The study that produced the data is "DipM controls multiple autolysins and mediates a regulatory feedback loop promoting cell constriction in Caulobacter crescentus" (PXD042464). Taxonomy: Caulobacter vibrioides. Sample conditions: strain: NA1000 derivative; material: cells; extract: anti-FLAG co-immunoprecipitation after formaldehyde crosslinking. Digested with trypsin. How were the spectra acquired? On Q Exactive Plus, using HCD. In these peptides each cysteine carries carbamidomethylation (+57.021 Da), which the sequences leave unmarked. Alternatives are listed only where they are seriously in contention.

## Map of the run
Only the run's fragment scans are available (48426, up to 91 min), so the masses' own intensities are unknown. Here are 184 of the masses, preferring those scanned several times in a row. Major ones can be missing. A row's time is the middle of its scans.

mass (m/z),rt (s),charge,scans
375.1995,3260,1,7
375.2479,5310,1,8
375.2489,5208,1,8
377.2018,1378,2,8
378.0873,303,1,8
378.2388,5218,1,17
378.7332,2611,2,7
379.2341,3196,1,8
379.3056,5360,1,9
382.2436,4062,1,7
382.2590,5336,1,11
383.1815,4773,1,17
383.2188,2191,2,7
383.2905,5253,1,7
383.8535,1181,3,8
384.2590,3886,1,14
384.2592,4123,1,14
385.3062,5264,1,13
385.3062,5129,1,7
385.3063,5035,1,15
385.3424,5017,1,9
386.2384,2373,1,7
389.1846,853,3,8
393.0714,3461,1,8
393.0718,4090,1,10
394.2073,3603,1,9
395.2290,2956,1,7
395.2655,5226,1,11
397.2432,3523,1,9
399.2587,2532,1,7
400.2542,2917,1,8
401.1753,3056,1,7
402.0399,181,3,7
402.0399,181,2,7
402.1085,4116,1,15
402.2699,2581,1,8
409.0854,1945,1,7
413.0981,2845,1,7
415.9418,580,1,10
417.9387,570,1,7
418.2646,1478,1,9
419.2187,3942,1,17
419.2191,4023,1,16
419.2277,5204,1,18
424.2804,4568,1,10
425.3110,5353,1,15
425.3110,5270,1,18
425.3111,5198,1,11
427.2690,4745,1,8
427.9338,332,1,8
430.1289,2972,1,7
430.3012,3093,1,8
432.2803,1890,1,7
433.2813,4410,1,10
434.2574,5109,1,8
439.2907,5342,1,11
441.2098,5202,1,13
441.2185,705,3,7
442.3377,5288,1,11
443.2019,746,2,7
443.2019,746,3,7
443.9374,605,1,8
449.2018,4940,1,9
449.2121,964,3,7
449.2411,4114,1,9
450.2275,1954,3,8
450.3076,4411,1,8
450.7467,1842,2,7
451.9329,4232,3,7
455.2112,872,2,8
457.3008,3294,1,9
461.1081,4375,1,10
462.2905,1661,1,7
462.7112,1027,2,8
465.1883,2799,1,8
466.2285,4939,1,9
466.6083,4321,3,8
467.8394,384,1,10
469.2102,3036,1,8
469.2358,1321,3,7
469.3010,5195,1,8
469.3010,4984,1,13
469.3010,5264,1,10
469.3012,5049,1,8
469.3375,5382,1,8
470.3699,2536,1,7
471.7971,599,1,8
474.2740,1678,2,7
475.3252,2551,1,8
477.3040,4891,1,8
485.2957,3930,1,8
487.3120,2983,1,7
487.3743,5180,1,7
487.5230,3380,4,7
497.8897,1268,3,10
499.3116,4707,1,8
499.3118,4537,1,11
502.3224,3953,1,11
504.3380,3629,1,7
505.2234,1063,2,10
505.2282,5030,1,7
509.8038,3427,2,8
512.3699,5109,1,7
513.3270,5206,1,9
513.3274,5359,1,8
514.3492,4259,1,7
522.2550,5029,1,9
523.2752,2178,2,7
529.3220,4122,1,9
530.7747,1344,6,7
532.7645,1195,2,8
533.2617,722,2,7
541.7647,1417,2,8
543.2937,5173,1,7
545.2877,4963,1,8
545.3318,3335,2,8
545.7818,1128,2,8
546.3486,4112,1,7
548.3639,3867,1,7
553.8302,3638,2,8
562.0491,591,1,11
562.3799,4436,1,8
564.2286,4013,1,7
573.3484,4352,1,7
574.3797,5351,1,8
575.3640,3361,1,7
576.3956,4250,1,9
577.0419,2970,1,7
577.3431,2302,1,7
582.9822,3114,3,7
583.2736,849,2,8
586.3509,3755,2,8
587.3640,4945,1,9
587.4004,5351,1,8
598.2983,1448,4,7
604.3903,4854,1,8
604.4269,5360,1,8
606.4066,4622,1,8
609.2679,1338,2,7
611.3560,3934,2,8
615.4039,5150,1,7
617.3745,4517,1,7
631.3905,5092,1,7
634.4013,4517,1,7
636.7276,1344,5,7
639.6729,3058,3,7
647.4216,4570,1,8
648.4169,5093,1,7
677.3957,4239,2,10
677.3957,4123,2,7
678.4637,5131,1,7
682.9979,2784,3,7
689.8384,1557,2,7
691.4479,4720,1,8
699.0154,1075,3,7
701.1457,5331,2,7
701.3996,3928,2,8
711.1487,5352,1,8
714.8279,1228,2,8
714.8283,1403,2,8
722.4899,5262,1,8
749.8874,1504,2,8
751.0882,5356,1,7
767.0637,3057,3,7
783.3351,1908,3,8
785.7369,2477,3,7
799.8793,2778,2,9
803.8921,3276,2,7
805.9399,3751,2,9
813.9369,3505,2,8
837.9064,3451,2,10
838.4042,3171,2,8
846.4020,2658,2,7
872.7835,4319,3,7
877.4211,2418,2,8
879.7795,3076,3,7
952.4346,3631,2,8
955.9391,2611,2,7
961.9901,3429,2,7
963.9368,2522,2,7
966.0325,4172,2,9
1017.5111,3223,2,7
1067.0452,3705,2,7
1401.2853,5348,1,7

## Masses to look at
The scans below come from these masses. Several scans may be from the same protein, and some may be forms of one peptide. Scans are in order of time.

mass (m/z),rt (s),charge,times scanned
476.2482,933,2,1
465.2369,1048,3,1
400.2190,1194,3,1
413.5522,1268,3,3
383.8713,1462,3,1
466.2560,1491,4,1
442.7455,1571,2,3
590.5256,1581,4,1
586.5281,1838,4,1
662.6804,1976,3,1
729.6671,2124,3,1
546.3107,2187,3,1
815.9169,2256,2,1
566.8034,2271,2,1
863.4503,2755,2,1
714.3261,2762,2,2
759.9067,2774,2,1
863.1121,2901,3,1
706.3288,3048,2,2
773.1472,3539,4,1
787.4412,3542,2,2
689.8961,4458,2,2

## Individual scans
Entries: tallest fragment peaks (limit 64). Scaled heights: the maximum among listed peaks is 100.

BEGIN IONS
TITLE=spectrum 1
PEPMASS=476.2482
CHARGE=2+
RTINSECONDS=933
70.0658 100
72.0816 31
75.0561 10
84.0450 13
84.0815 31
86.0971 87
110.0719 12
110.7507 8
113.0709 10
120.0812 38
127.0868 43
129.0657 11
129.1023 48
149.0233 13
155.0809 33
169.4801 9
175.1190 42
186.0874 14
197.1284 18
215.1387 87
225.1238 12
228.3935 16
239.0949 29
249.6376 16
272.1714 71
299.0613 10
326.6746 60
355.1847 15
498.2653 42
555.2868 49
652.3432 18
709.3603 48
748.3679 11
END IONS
Fragment annotation: 175.1190: y1+ | 272.1714: y2+ | 498.2653: y4+ | 249.6376: y4++ | 555.2868: y5+ | 652.3432: y6+ | 326.6746: y6++ | 709.3603: y7+ | 355.1847: y7++ | 225.1238: b2-H2O+ | 215.1387: a2+ | 127.0868: internal GP-CO | 155.0809: internal GP | 70.0658: imm. P | 84.0450: imm. E-H2O | 86.0971: imm. L/I
Peptide: EIGPGPEPR, almost certain, 99%

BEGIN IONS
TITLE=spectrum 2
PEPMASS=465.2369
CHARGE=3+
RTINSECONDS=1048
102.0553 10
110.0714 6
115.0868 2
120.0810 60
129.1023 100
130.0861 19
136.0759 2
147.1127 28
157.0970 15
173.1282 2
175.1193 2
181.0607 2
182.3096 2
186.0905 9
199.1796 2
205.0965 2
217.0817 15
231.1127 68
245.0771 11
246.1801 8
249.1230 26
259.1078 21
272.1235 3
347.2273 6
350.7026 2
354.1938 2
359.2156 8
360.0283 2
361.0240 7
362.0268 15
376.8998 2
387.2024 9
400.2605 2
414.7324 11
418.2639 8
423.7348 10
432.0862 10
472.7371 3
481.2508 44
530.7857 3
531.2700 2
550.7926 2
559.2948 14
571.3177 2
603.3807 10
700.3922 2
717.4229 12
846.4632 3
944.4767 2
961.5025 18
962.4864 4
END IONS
Fragment annotation: 147.1127: y1+ | 246.1801: y2+ | 347.2273: y3+ | 418.2639: y4+ | 603.3807: y6+ | 717.4229: y7+ | 359.2156: y7++ | 846.4632: y8+ | 423.7348: y8++ | 961.5025: y9+ | 481.2508: y9++ | 530.7857: y10++ | 354.1938: y10+++ | 559.2948: y11++ | 129.1023: y1-H2O+ | 130.0861: y1-NH3+ | 400.2605: y4-H2O+ | 700.3922: y7-NH3+ | 350.7026: y7-NH3++ | 414.7324: y8-H2O++ | 944.4767: y9-NH3+ | 472.7371: y9-NH3++ | 259.1078: b2-H2O+ | 102.0553: a1+ | 249.1230: a2+ | 157.0970: internal GV | 205.0965: internal FG | 217.0817: internal DE-CO | 245.0771: internal DE | 272.1235: internal GVD | 120.0810: imm. F
Peptide: EFGVDENGKATVK, almost certain, 99%

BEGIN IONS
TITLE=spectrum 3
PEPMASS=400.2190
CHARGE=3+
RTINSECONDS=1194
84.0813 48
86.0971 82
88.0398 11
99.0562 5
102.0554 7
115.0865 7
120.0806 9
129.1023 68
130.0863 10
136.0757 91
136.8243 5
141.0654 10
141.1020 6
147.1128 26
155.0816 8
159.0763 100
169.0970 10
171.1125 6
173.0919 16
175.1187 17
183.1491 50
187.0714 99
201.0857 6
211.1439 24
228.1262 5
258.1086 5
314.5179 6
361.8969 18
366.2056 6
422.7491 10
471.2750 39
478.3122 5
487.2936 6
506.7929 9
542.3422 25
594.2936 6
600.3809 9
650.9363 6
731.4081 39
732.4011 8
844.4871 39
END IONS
Fragment annotation: 147.1128: y1+ | 731.4081: y6+ | 366.2056: y6++ | 844.4871: y7+ | 422.7491: y7++ | 471.2750: y8++ | 314.5179: y8+++ | 506.7929: y9++ | 187.0714: b2+ | 258.1086: b3+ | 129.1023: y1-H2O+ | 130.0863: y1-NH3+ | 88.0398: a1+ | 159.0763: a2+ | 141.1020: internal AP-CO | 169.0970: internal AP | 183.1491: internal PL-CO | 211.1439: internal PL | 84.0813: imm. K-NH3 | 86.0971: imm. L/I | 102.0554: imm. E
Peptide: DAAPLLERGEK, almost certain, 99%

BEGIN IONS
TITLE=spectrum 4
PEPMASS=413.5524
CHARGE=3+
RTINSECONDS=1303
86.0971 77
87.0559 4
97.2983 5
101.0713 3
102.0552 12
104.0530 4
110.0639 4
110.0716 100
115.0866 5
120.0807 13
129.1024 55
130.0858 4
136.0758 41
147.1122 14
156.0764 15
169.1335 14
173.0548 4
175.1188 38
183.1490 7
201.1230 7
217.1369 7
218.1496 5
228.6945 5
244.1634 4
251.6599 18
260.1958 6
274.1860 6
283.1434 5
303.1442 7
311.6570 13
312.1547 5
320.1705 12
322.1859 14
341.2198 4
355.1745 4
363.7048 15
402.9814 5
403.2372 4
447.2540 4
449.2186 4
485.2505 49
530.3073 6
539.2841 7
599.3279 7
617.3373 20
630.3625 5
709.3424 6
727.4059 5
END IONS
Fragment annotation: 175.1188: y1+ | 322.1859: y2+ | 485.2505: y3+ | 311.6570: y4++ | 709.3424: y5+ | 355.1745: y5++ | 320.1705: b2+ | 530.3073: b4+ | 617.3373: b5+ | 303.1442: b2-NH3+ | 599.3279: b5-H2O+ | 201.1230: internal LS | 86.0971: imm. L/I | 110.0716: imm. H | 120.0807: imm. F | 136.0758: imm. Y
Peptide: YRPLSHYFR, almost certain, 99%

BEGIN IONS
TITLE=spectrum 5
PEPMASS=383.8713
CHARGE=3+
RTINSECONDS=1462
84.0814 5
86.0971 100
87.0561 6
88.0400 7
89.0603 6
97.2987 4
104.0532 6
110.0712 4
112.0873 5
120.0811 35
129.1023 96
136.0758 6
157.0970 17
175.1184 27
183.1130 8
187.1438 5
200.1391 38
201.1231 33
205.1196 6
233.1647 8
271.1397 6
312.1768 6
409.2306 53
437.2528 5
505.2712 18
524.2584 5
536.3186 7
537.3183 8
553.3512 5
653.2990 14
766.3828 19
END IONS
Fragment annotation: 175.1184: y1+ | 312.1768: y2+ | 409.2306: y3+ | 205.1196: y3++ | 524.2584: y4+ | 653.2990: y5+ | 766.3828: y6+ | 157.0970: b2+ | 271.1397: b3+ | 129.1023: a2+ | 86.0971: imm. L/I | 87.0561: imm. N | 88.0400: imm. D | 110.0712: imm. H | 112.0873: imm. R-NH3
Peptide: GVNLLEDPHR, almost certain, 99%

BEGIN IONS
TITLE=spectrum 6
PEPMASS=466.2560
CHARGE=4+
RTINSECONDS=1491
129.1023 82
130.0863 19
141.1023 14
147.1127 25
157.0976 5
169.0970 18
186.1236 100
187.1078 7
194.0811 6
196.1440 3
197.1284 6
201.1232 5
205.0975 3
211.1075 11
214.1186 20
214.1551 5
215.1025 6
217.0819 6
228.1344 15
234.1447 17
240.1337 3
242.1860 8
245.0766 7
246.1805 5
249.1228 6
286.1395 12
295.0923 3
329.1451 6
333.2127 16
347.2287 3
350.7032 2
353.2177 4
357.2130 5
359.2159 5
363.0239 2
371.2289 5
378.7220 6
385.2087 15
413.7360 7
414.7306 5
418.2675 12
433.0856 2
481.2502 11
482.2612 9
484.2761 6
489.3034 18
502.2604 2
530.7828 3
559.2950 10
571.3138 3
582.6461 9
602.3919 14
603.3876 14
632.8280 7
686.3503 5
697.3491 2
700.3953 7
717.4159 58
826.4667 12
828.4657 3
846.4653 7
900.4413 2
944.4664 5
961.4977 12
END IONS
Relative to scan 2, the neutral mass is about 468.31 Da heavier. Recurring here: scan 2's y6+, y7+, y7++, y8+, y9+, y9++, y10++ and y11++.
Fragment annotation: 147.1127: y1+ | 246.1805: y2+ | 347.2287: y3+ | 418.2675: y4+ | 603.3876: y6+ | 717.4159: y7+ | 359.2159: y7++ | 846.4653: y8+ | 961.4977: y9+ | 481.2502: y9++ | 530.7828: y10++ | 559.2950: y11++ | 632.8280: y12++ | 697.3491: y13++ | 228.1344: b2+ | 129.1023: y1-H2O+ | 130.0863: y1-NH3+ | 201.1232: y4-NH3++ | 700.3953: y7-NH3+ | 350.7032: y7-NH3++ | 828.4657: y8-H2O+ | 414.7306: y8-H2O++ | 944.4664: y9-NH3+ | 211.1075: b2-NH3+ | 353.2177: internal LKE-H2O | 371.2289: internal LKE
Peptide: VQLKEFGVDENGKATVK, almost certain, 99%

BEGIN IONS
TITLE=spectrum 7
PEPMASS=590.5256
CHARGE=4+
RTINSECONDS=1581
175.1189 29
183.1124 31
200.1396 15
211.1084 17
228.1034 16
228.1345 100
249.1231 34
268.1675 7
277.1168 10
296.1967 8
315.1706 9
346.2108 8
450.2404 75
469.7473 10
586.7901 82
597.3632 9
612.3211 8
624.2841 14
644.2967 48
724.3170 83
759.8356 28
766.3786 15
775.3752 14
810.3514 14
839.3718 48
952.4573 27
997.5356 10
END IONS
Fragment annotation: 175.1189: y1+ | 450.2404: y6++ | 586.7901: y9++ | 644.2967: y10++ | 724.3170: y11++ | 759.8356: y12++ | 810.3514: y13++ | 612.3211: b5+
Peptide: LM(ox)HTLQTACDTGDYELYRR, highly likely, 90%

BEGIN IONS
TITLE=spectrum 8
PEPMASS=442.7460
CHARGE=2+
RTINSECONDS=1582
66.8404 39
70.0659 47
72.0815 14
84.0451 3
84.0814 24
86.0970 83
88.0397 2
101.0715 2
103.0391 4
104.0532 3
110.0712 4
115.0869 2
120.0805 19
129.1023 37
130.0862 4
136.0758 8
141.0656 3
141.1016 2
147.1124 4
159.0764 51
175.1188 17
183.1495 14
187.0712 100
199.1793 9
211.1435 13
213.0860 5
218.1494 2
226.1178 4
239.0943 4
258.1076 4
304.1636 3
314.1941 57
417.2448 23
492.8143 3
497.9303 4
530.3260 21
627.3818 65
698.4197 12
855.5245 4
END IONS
Compared with scan 3, the neutral mass is about 314.16 Da lighter. Shared peaks include scan 3's b2+ and b3+. Shifted by that mass, divided by the ion's charge: that scan's y6+ to 417.2448 (y3+ here), y7+ to 530.3260 (y4+ here), y8++ to 314.1941 (y5++ here).
Fragment annotation: 175.1188: y1+ | 304.1636: y2+ | 417.2448: y3+ | 530.3260: y4+ | 627.3818: y5+ | 314.1941: y5++ | 698.4197: y6+ | 187.0712: b2+ | 258.1076: b3+ | 88.0397: a1+ | 159.0764: a2+ | 183.1495: internal PL-CO | 211.1435: internal PL | 70.0659: imm. P | 84.0451: imm. E-H2O | 86.0970: imm. L/I
Peptide: DAAPLLER, almost certain, 99%

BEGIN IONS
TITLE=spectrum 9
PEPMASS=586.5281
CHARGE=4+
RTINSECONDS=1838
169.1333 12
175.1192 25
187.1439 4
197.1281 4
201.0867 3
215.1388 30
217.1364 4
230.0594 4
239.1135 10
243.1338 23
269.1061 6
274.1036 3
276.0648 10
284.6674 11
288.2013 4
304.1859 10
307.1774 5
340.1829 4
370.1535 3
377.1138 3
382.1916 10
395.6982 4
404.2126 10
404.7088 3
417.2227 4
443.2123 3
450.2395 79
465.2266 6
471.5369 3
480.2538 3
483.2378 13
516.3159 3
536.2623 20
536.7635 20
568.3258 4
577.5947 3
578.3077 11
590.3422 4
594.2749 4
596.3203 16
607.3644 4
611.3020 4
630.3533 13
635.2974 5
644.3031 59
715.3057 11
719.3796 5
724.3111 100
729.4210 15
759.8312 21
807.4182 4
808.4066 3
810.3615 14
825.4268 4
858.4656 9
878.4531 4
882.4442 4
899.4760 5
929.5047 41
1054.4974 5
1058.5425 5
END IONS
Against scan 7, the neutral mass is about 15.99 Da lighter. The peaks in common include scan 7's y1+, y6++, y10++, y11++, y12++ and y13++. Shifted by that mass: that scan's b5+ to 596.3203.
Fragment annotation: 175.1192: y1+ | 607.3644: y4+ | 304.1859: y4++ | 899.4760: y6+ | 450.2395: y6++ | 536.2623: y8++ | 644.3031: y10++ | 724.3111: y11++ | 759.8312: y12++ | 810.3615: y13++ | 382.1916: b3+ | 483.2378: b4+ | 596.3203: b5+ | 825.4268: b7+ | 590.3422: y4-NH3+ | 719.3796: y5-NH3+ | 882.4442: y6-NH3+ | 1054.4974: y8-NH3+ | 635.2974: y10-H2O++ | 715.3057: y11-H2O++ | 465.2266: b4-H2O+ | 578.3077: b5-H2O+ | 807.4182: b7-H2O+ | 808.4066: b7-NH3+ | 404.2126: b7-H2O++ | 404.7088: b7-NH3++ | 878.4531: b8-H2O+ | 217.1364: a2+ | 568.3258: a5+ | 187.1439: internal TL-CO | 197.1281: internal TL-H2O | 215.1388: internal TL | 239.1135: internal HT | 243.1338: internal EL | 269.1061: internal MH | 274.1036: internal DTG | 276.0648: internal CD | 370.1535: internal MHT | 377.1138: internal CDT | 480.2538: internal HTLQ | 536.7635: y8++ M+1
Peptide: LMHTLQTACDTGDYELYRR, almost certain, 99%

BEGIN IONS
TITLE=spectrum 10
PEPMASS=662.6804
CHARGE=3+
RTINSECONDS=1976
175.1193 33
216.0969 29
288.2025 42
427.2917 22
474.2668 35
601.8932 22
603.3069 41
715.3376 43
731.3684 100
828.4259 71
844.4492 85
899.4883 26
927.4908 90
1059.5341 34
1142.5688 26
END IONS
Fragment annotation: 175.1193: y1+ | 288.2025: y2+ | 474.2668: y4+ | 603.3069: y5+ | 731.3684: y6+ | 844.4492: y7+ | 1059.5341: y9+ | 715.3376: b6+ | 828.4259: b7+ | 927.4908: b8+ | 1142.5688: b10+ | 899.4883: a8+ | 216.0969: internal SQ
Peptide: AEQRTELVSQLQEGEIR, almost certain, 99%

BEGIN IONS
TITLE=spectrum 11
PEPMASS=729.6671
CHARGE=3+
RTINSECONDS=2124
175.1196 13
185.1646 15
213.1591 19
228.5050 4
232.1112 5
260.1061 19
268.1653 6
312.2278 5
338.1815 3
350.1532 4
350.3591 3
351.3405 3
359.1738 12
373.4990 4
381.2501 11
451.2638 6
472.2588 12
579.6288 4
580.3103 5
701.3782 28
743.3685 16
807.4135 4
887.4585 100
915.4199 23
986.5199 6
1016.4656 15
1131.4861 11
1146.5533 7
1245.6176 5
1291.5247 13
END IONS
Compared with scan 9, the neutral mass is about 156.10 Da lighter. The peaks in common include scan 9's y1+. Shifted by that mass: scan 9's y4+ to 451.2638 (y3+ here), y6+ to 743.3685 (y5+ here).
Fragment annotation: 175.1196: y1+ | 338.1815: y2+ | 451.2638: y3+ | 580.3103: y4+ | 743.3685: y5+ | 915.4199: y7+ | 1016.4656: y8+ | 1131.4861: y9+ | 1291.5247: y10+ | 807.4135: b7-H2O+
Peptide: LMHTLQTACDTGDYELYR, almost certain, 99%
Probable co-eluting peptide: VIVCVPSGATAVER [z=2] - 213.1591: b2+ | 312.2278: b3+ | 472.2588: b4+ | 887.4585: y9+ | 986.5199: y10+ | 1146.5533: y11+ | 1245.6176: y12+

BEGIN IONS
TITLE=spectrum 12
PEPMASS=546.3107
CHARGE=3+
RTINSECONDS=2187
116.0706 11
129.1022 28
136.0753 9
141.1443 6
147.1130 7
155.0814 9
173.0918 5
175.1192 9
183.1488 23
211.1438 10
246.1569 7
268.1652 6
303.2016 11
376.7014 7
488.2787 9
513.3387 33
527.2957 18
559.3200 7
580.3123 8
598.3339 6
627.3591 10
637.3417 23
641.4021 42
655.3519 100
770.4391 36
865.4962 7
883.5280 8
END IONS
Fragment annotation: none made
Peptide: no peptide assigned

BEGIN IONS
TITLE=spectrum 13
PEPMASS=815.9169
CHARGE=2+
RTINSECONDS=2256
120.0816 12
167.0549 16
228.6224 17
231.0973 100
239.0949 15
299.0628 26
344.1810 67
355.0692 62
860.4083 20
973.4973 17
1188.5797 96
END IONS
Fragment annotation: 860.4083: y7+ | 973.4973: y8+ | 1188.5797: y10+ | 231.0973: b2+ | 344.1810: b3+
Peptide: TELVSQLQEGEIRE, highly likely, 90%

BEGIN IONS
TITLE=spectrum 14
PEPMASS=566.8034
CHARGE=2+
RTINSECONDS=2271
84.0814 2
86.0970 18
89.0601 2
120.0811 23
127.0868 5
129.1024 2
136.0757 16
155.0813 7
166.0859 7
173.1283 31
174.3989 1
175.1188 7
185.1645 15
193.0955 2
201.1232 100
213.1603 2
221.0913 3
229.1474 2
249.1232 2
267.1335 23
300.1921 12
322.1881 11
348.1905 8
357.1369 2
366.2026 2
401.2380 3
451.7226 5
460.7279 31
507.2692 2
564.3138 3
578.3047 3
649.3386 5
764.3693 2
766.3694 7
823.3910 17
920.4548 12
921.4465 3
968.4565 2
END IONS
Fragment annotation: 175.1188: y1+ | 322.1881: y2+ | 564.3138: y4+ | 766.3694: y6+ | 823.3910: y7+ | 920.4548: y8+ | 460.7279: y8++ | 213.1603: b2+ | 451.7226: y8-H2O++ | 185.1645: a2+ | 86.0970: imm. L/I | 120.0811: imm. F
Peptide: LVPGSDLEFR, almost certain, 99%
Probable co-eluting peptide: YGFDAAFGGAR [z=2] - 221.0913: b2+ | 507.2692: y5+ | 578.3047: y6+ | 649.3386: y7+ | 764.3693: y8+ | 968.4565: y10+

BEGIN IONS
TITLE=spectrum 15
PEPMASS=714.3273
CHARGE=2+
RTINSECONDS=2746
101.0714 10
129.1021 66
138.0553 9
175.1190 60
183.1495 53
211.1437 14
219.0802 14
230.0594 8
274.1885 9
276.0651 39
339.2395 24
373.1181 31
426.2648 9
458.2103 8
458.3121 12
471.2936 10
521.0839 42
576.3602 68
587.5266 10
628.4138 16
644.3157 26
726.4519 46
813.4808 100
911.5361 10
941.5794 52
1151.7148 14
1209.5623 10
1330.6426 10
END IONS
Fragment annotation: 175.1190: y1+ | 644.3157: y6+ | 1209.5623: y11+ | 219.0802: b2+
Peptide: AM(ox)AAEFFPGMPSR, highly likely, 90%

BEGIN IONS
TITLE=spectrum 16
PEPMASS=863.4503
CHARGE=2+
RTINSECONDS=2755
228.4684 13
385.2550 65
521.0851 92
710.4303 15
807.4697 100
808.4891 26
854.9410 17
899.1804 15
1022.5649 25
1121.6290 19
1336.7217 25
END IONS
Fragment annotation: 385.2550: y3+ | 807.4697: y7+ | 1022.5649: y9+ | 1121.6290: y10+ | 1336.7217: y12+ | 854.9410: precursor-NH3++
Peptide: QNFSQVTNPPIDPLR, highly likely, 90%

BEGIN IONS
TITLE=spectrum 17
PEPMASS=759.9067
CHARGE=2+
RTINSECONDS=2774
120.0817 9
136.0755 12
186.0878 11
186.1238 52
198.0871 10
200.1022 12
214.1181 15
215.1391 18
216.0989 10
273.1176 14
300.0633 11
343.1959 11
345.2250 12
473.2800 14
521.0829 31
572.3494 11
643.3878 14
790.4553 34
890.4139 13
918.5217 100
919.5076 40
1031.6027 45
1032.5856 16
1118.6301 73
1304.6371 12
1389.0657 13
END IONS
Fragment annotation: 345.2250: y3+ | 473.2800: y4+ | 572.3494: y5+ | 643.3878: y6+ | 790.4553: y7+ | 918.5217: y9+ | 1031.6027: y10+ | 1118.6301: y11+ | 216.0989: b3+ | 273.1176: b4+ | 198.0871: b3-H2O+ | 186.0878: internal GQ | 120.0817: imm. F
Peptide: GSAGQSLGAFAVQGLR, almost certain, 99%

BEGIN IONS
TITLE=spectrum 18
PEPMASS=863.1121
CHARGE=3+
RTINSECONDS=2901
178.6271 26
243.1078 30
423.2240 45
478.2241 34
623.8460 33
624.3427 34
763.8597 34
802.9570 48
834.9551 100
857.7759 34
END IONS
Fragment annotation: 623.8460: y11++ | 834.9551: y15++ | 243.1078: b2+ | 802.9570: y15-CH4SO++ | 423.2240: internal PPID | 624.3427: y11++ M+1
Peptide: QNFSQVTNPPIDPLRETGVM(ox)SLK, about even, 60%

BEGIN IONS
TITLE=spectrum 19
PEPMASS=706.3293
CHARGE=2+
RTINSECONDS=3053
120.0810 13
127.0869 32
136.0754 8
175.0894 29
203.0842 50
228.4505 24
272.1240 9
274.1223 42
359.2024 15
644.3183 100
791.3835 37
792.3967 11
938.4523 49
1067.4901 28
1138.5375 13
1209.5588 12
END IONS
Relative to scan 15, the neutral mass is about 16.00 Da lighter. Recurring here: that scan's y6+ and y11+. Moved by the same mass: scan 15's b2+ to 203.0842.
Fragment annotation: 359.2024: y3+ | 644.3183: y6+ | 791.3835: y7+ | 938.4523: y8+ | 1067.4901: y9+ | 1138.5375: y10+ | 1209.5588: y11+ | 203.0842: b2+ | 274.1223: b3+ | 175.0894: a2+ | 272.1240: internal AAE | 120.0810: imm. F
Peptide: AMAAEFFPGMPSR, almost certain, 99%

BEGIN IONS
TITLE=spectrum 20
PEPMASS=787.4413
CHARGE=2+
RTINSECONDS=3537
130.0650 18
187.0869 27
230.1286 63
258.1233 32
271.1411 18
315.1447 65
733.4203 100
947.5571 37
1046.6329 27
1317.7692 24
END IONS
Fragment annotation: 733.4203: y7+ | 947.5571: y9+ | 1046.6329: y10+ | 258.1233: b2+ | 315.1447: b3+ | 230.1286: a2+ | 271.1411: internal GAAA
Peptide: AWGAAAVTLPVGGLYK, highly likely, 90%

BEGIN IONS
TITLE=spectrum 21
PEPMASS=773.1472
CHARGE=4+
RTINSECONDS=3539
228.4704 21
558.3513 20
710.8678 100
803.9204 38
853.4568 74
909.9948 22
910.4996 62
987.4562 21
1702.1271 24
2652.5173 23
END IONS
Fragment annotation: 558.3513: y4+ | 710.8678: y11++ | 803.9204: y13++ | 853.4568: y14++ | 909.9948: y15++ | 987.4562: b11+
Peptide: GAVDADGKTGDGAGVLVSVPQDFFIDQVRR, about even, 60%

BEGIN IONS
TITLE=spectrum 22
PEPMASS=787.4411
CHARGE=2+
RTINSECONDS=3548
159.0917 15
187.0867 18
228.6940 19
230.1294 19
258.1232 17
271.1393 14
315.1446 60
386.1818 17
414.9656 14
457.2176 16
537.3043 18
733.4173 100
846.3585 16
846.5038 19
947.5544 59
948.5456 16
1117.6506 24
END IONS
The same precursor as scan 20 and at about the same time. Recurring here: scan 20's b2+, b3+, y7+ and y9+.
Fragment annotation: 537.3043: y5+ | 733.4173: y7+ | 846.5038: y8+ | 947.5544: y9+ | 1117.6506: y11+ | 258.1232: b2+ | 315.1446: b3+ | 386.1818: b4+ | 457.2176: b5+ | 230.1294: a2+ | 271.1393: internal GAAA | 159.0917: imm. W
Peptide: AWGAAAVTLPVGGLYK, almost certain, 99%

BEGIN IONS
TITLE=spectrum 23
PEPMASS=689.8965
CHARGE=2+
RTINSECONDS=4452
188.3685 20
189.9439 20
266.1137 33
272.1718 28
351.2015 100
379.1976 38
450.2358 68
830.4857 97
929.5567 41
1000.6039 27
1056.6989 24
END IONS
Fragment annotation: 272.1718: y2+ | 830.4857: y7+ | 929.5567: y8+ | 266.1137: b3+ | 379.1976: b4+ | 450.2358: b5+ | 351.2015: a4+
Peptide: (pyro)-QGPIAVGQIFLPR, highly likely, 90%

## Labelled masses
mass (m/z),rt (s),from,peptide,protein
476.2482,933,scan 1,EIGPGPEPR,gltB
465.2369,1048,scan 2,EFGVDENGKATVK,30S ribosomal protein S1 (A0A0H3CCW5)
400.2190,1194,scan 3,DAAPLLERGEK,gltB
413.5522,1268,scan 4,YRPLSHYFR,gltB
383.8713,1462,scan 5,GVNLLEDPHR,Zn-dependent protease family protein (A0A0H3C495)
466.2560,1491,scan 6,VQLKEFGVDENGKATVK,30S ribosomal protein S1 (A0A0H3CCW5)
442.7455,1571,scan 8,DAAPLLER,gltB
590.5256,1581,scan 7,LM(ox)HTLQTACDTGDYELYRR,gltB
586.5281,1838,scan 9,LMHTLQTACDTGDYELYRR,gltB
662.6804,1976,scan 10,AEQRTELVSQLQEGEIR,30S ribosomal protein S1 (A0A0H3CCW5)
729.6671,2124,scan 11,LMHTLQTACDTGDYELYR,gltB
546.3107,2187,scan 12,unknown,-
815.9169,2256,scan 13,TELVSQLQEGEIRE,30S ribosomal protein S1 (A0A0H3CCW5)
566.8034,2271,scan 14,LVPGSDLEFR,Zn-dependent protease family protein (A0A0H3C495)
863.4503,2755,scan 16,QNFSQVTNPPIDPLR,gltB
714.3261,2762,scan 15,AM(ox)AAEFFPGMPSR,gltB
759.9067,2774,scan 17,GSAGQSLGAFAVQGLR,gltB
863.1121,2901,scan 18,QNFSQVTNPPIDPLRETGVM(ox)SLK (uncertain),"gltB, if the peptide is right"
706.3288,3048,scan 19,AMAAEFFPGMPSR,gltB
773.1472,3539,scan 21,GAVDADGKTGDGAGVLVSVPQDFFIDQVRR (uncertain),"gltB, if the peptide is right"
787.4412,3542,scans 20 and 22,AWGAAAVTLPVGGLYK,gltB
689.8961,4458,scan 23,(pyro)-QGPIAVGQIFLPR,gltB

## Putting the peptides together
- Scans 1, 3, 4, 7, 8, 9, 11, 15, 16, 17, 19, 20, 22 and 23: 11 peptides of Glutamate synthase [NADPH] large chain (gltB, A0A0H3CDU5). These scans cover residues 97-109, 456-464, 516-539, 762-774, 794-809, 823-841, 1247-1257 and 1299-1314 of its 1508 residues. Scans 18 and 21 may belong here too.
- Scans 2, 6, 10 and 13: 4 peptides of 30S ribosomal protein S1 (CCNA_03702, A0A0H3CCW5). These scans cover residues 57-73 and 189-206 of its 569 residues.
- Scans 5 and 14: 2 peptides of Zn-dependent protease family protein (CCNA_00311, A0A0H3C495). These scans cover residues 273-282 and 416-425 of its 443 residues.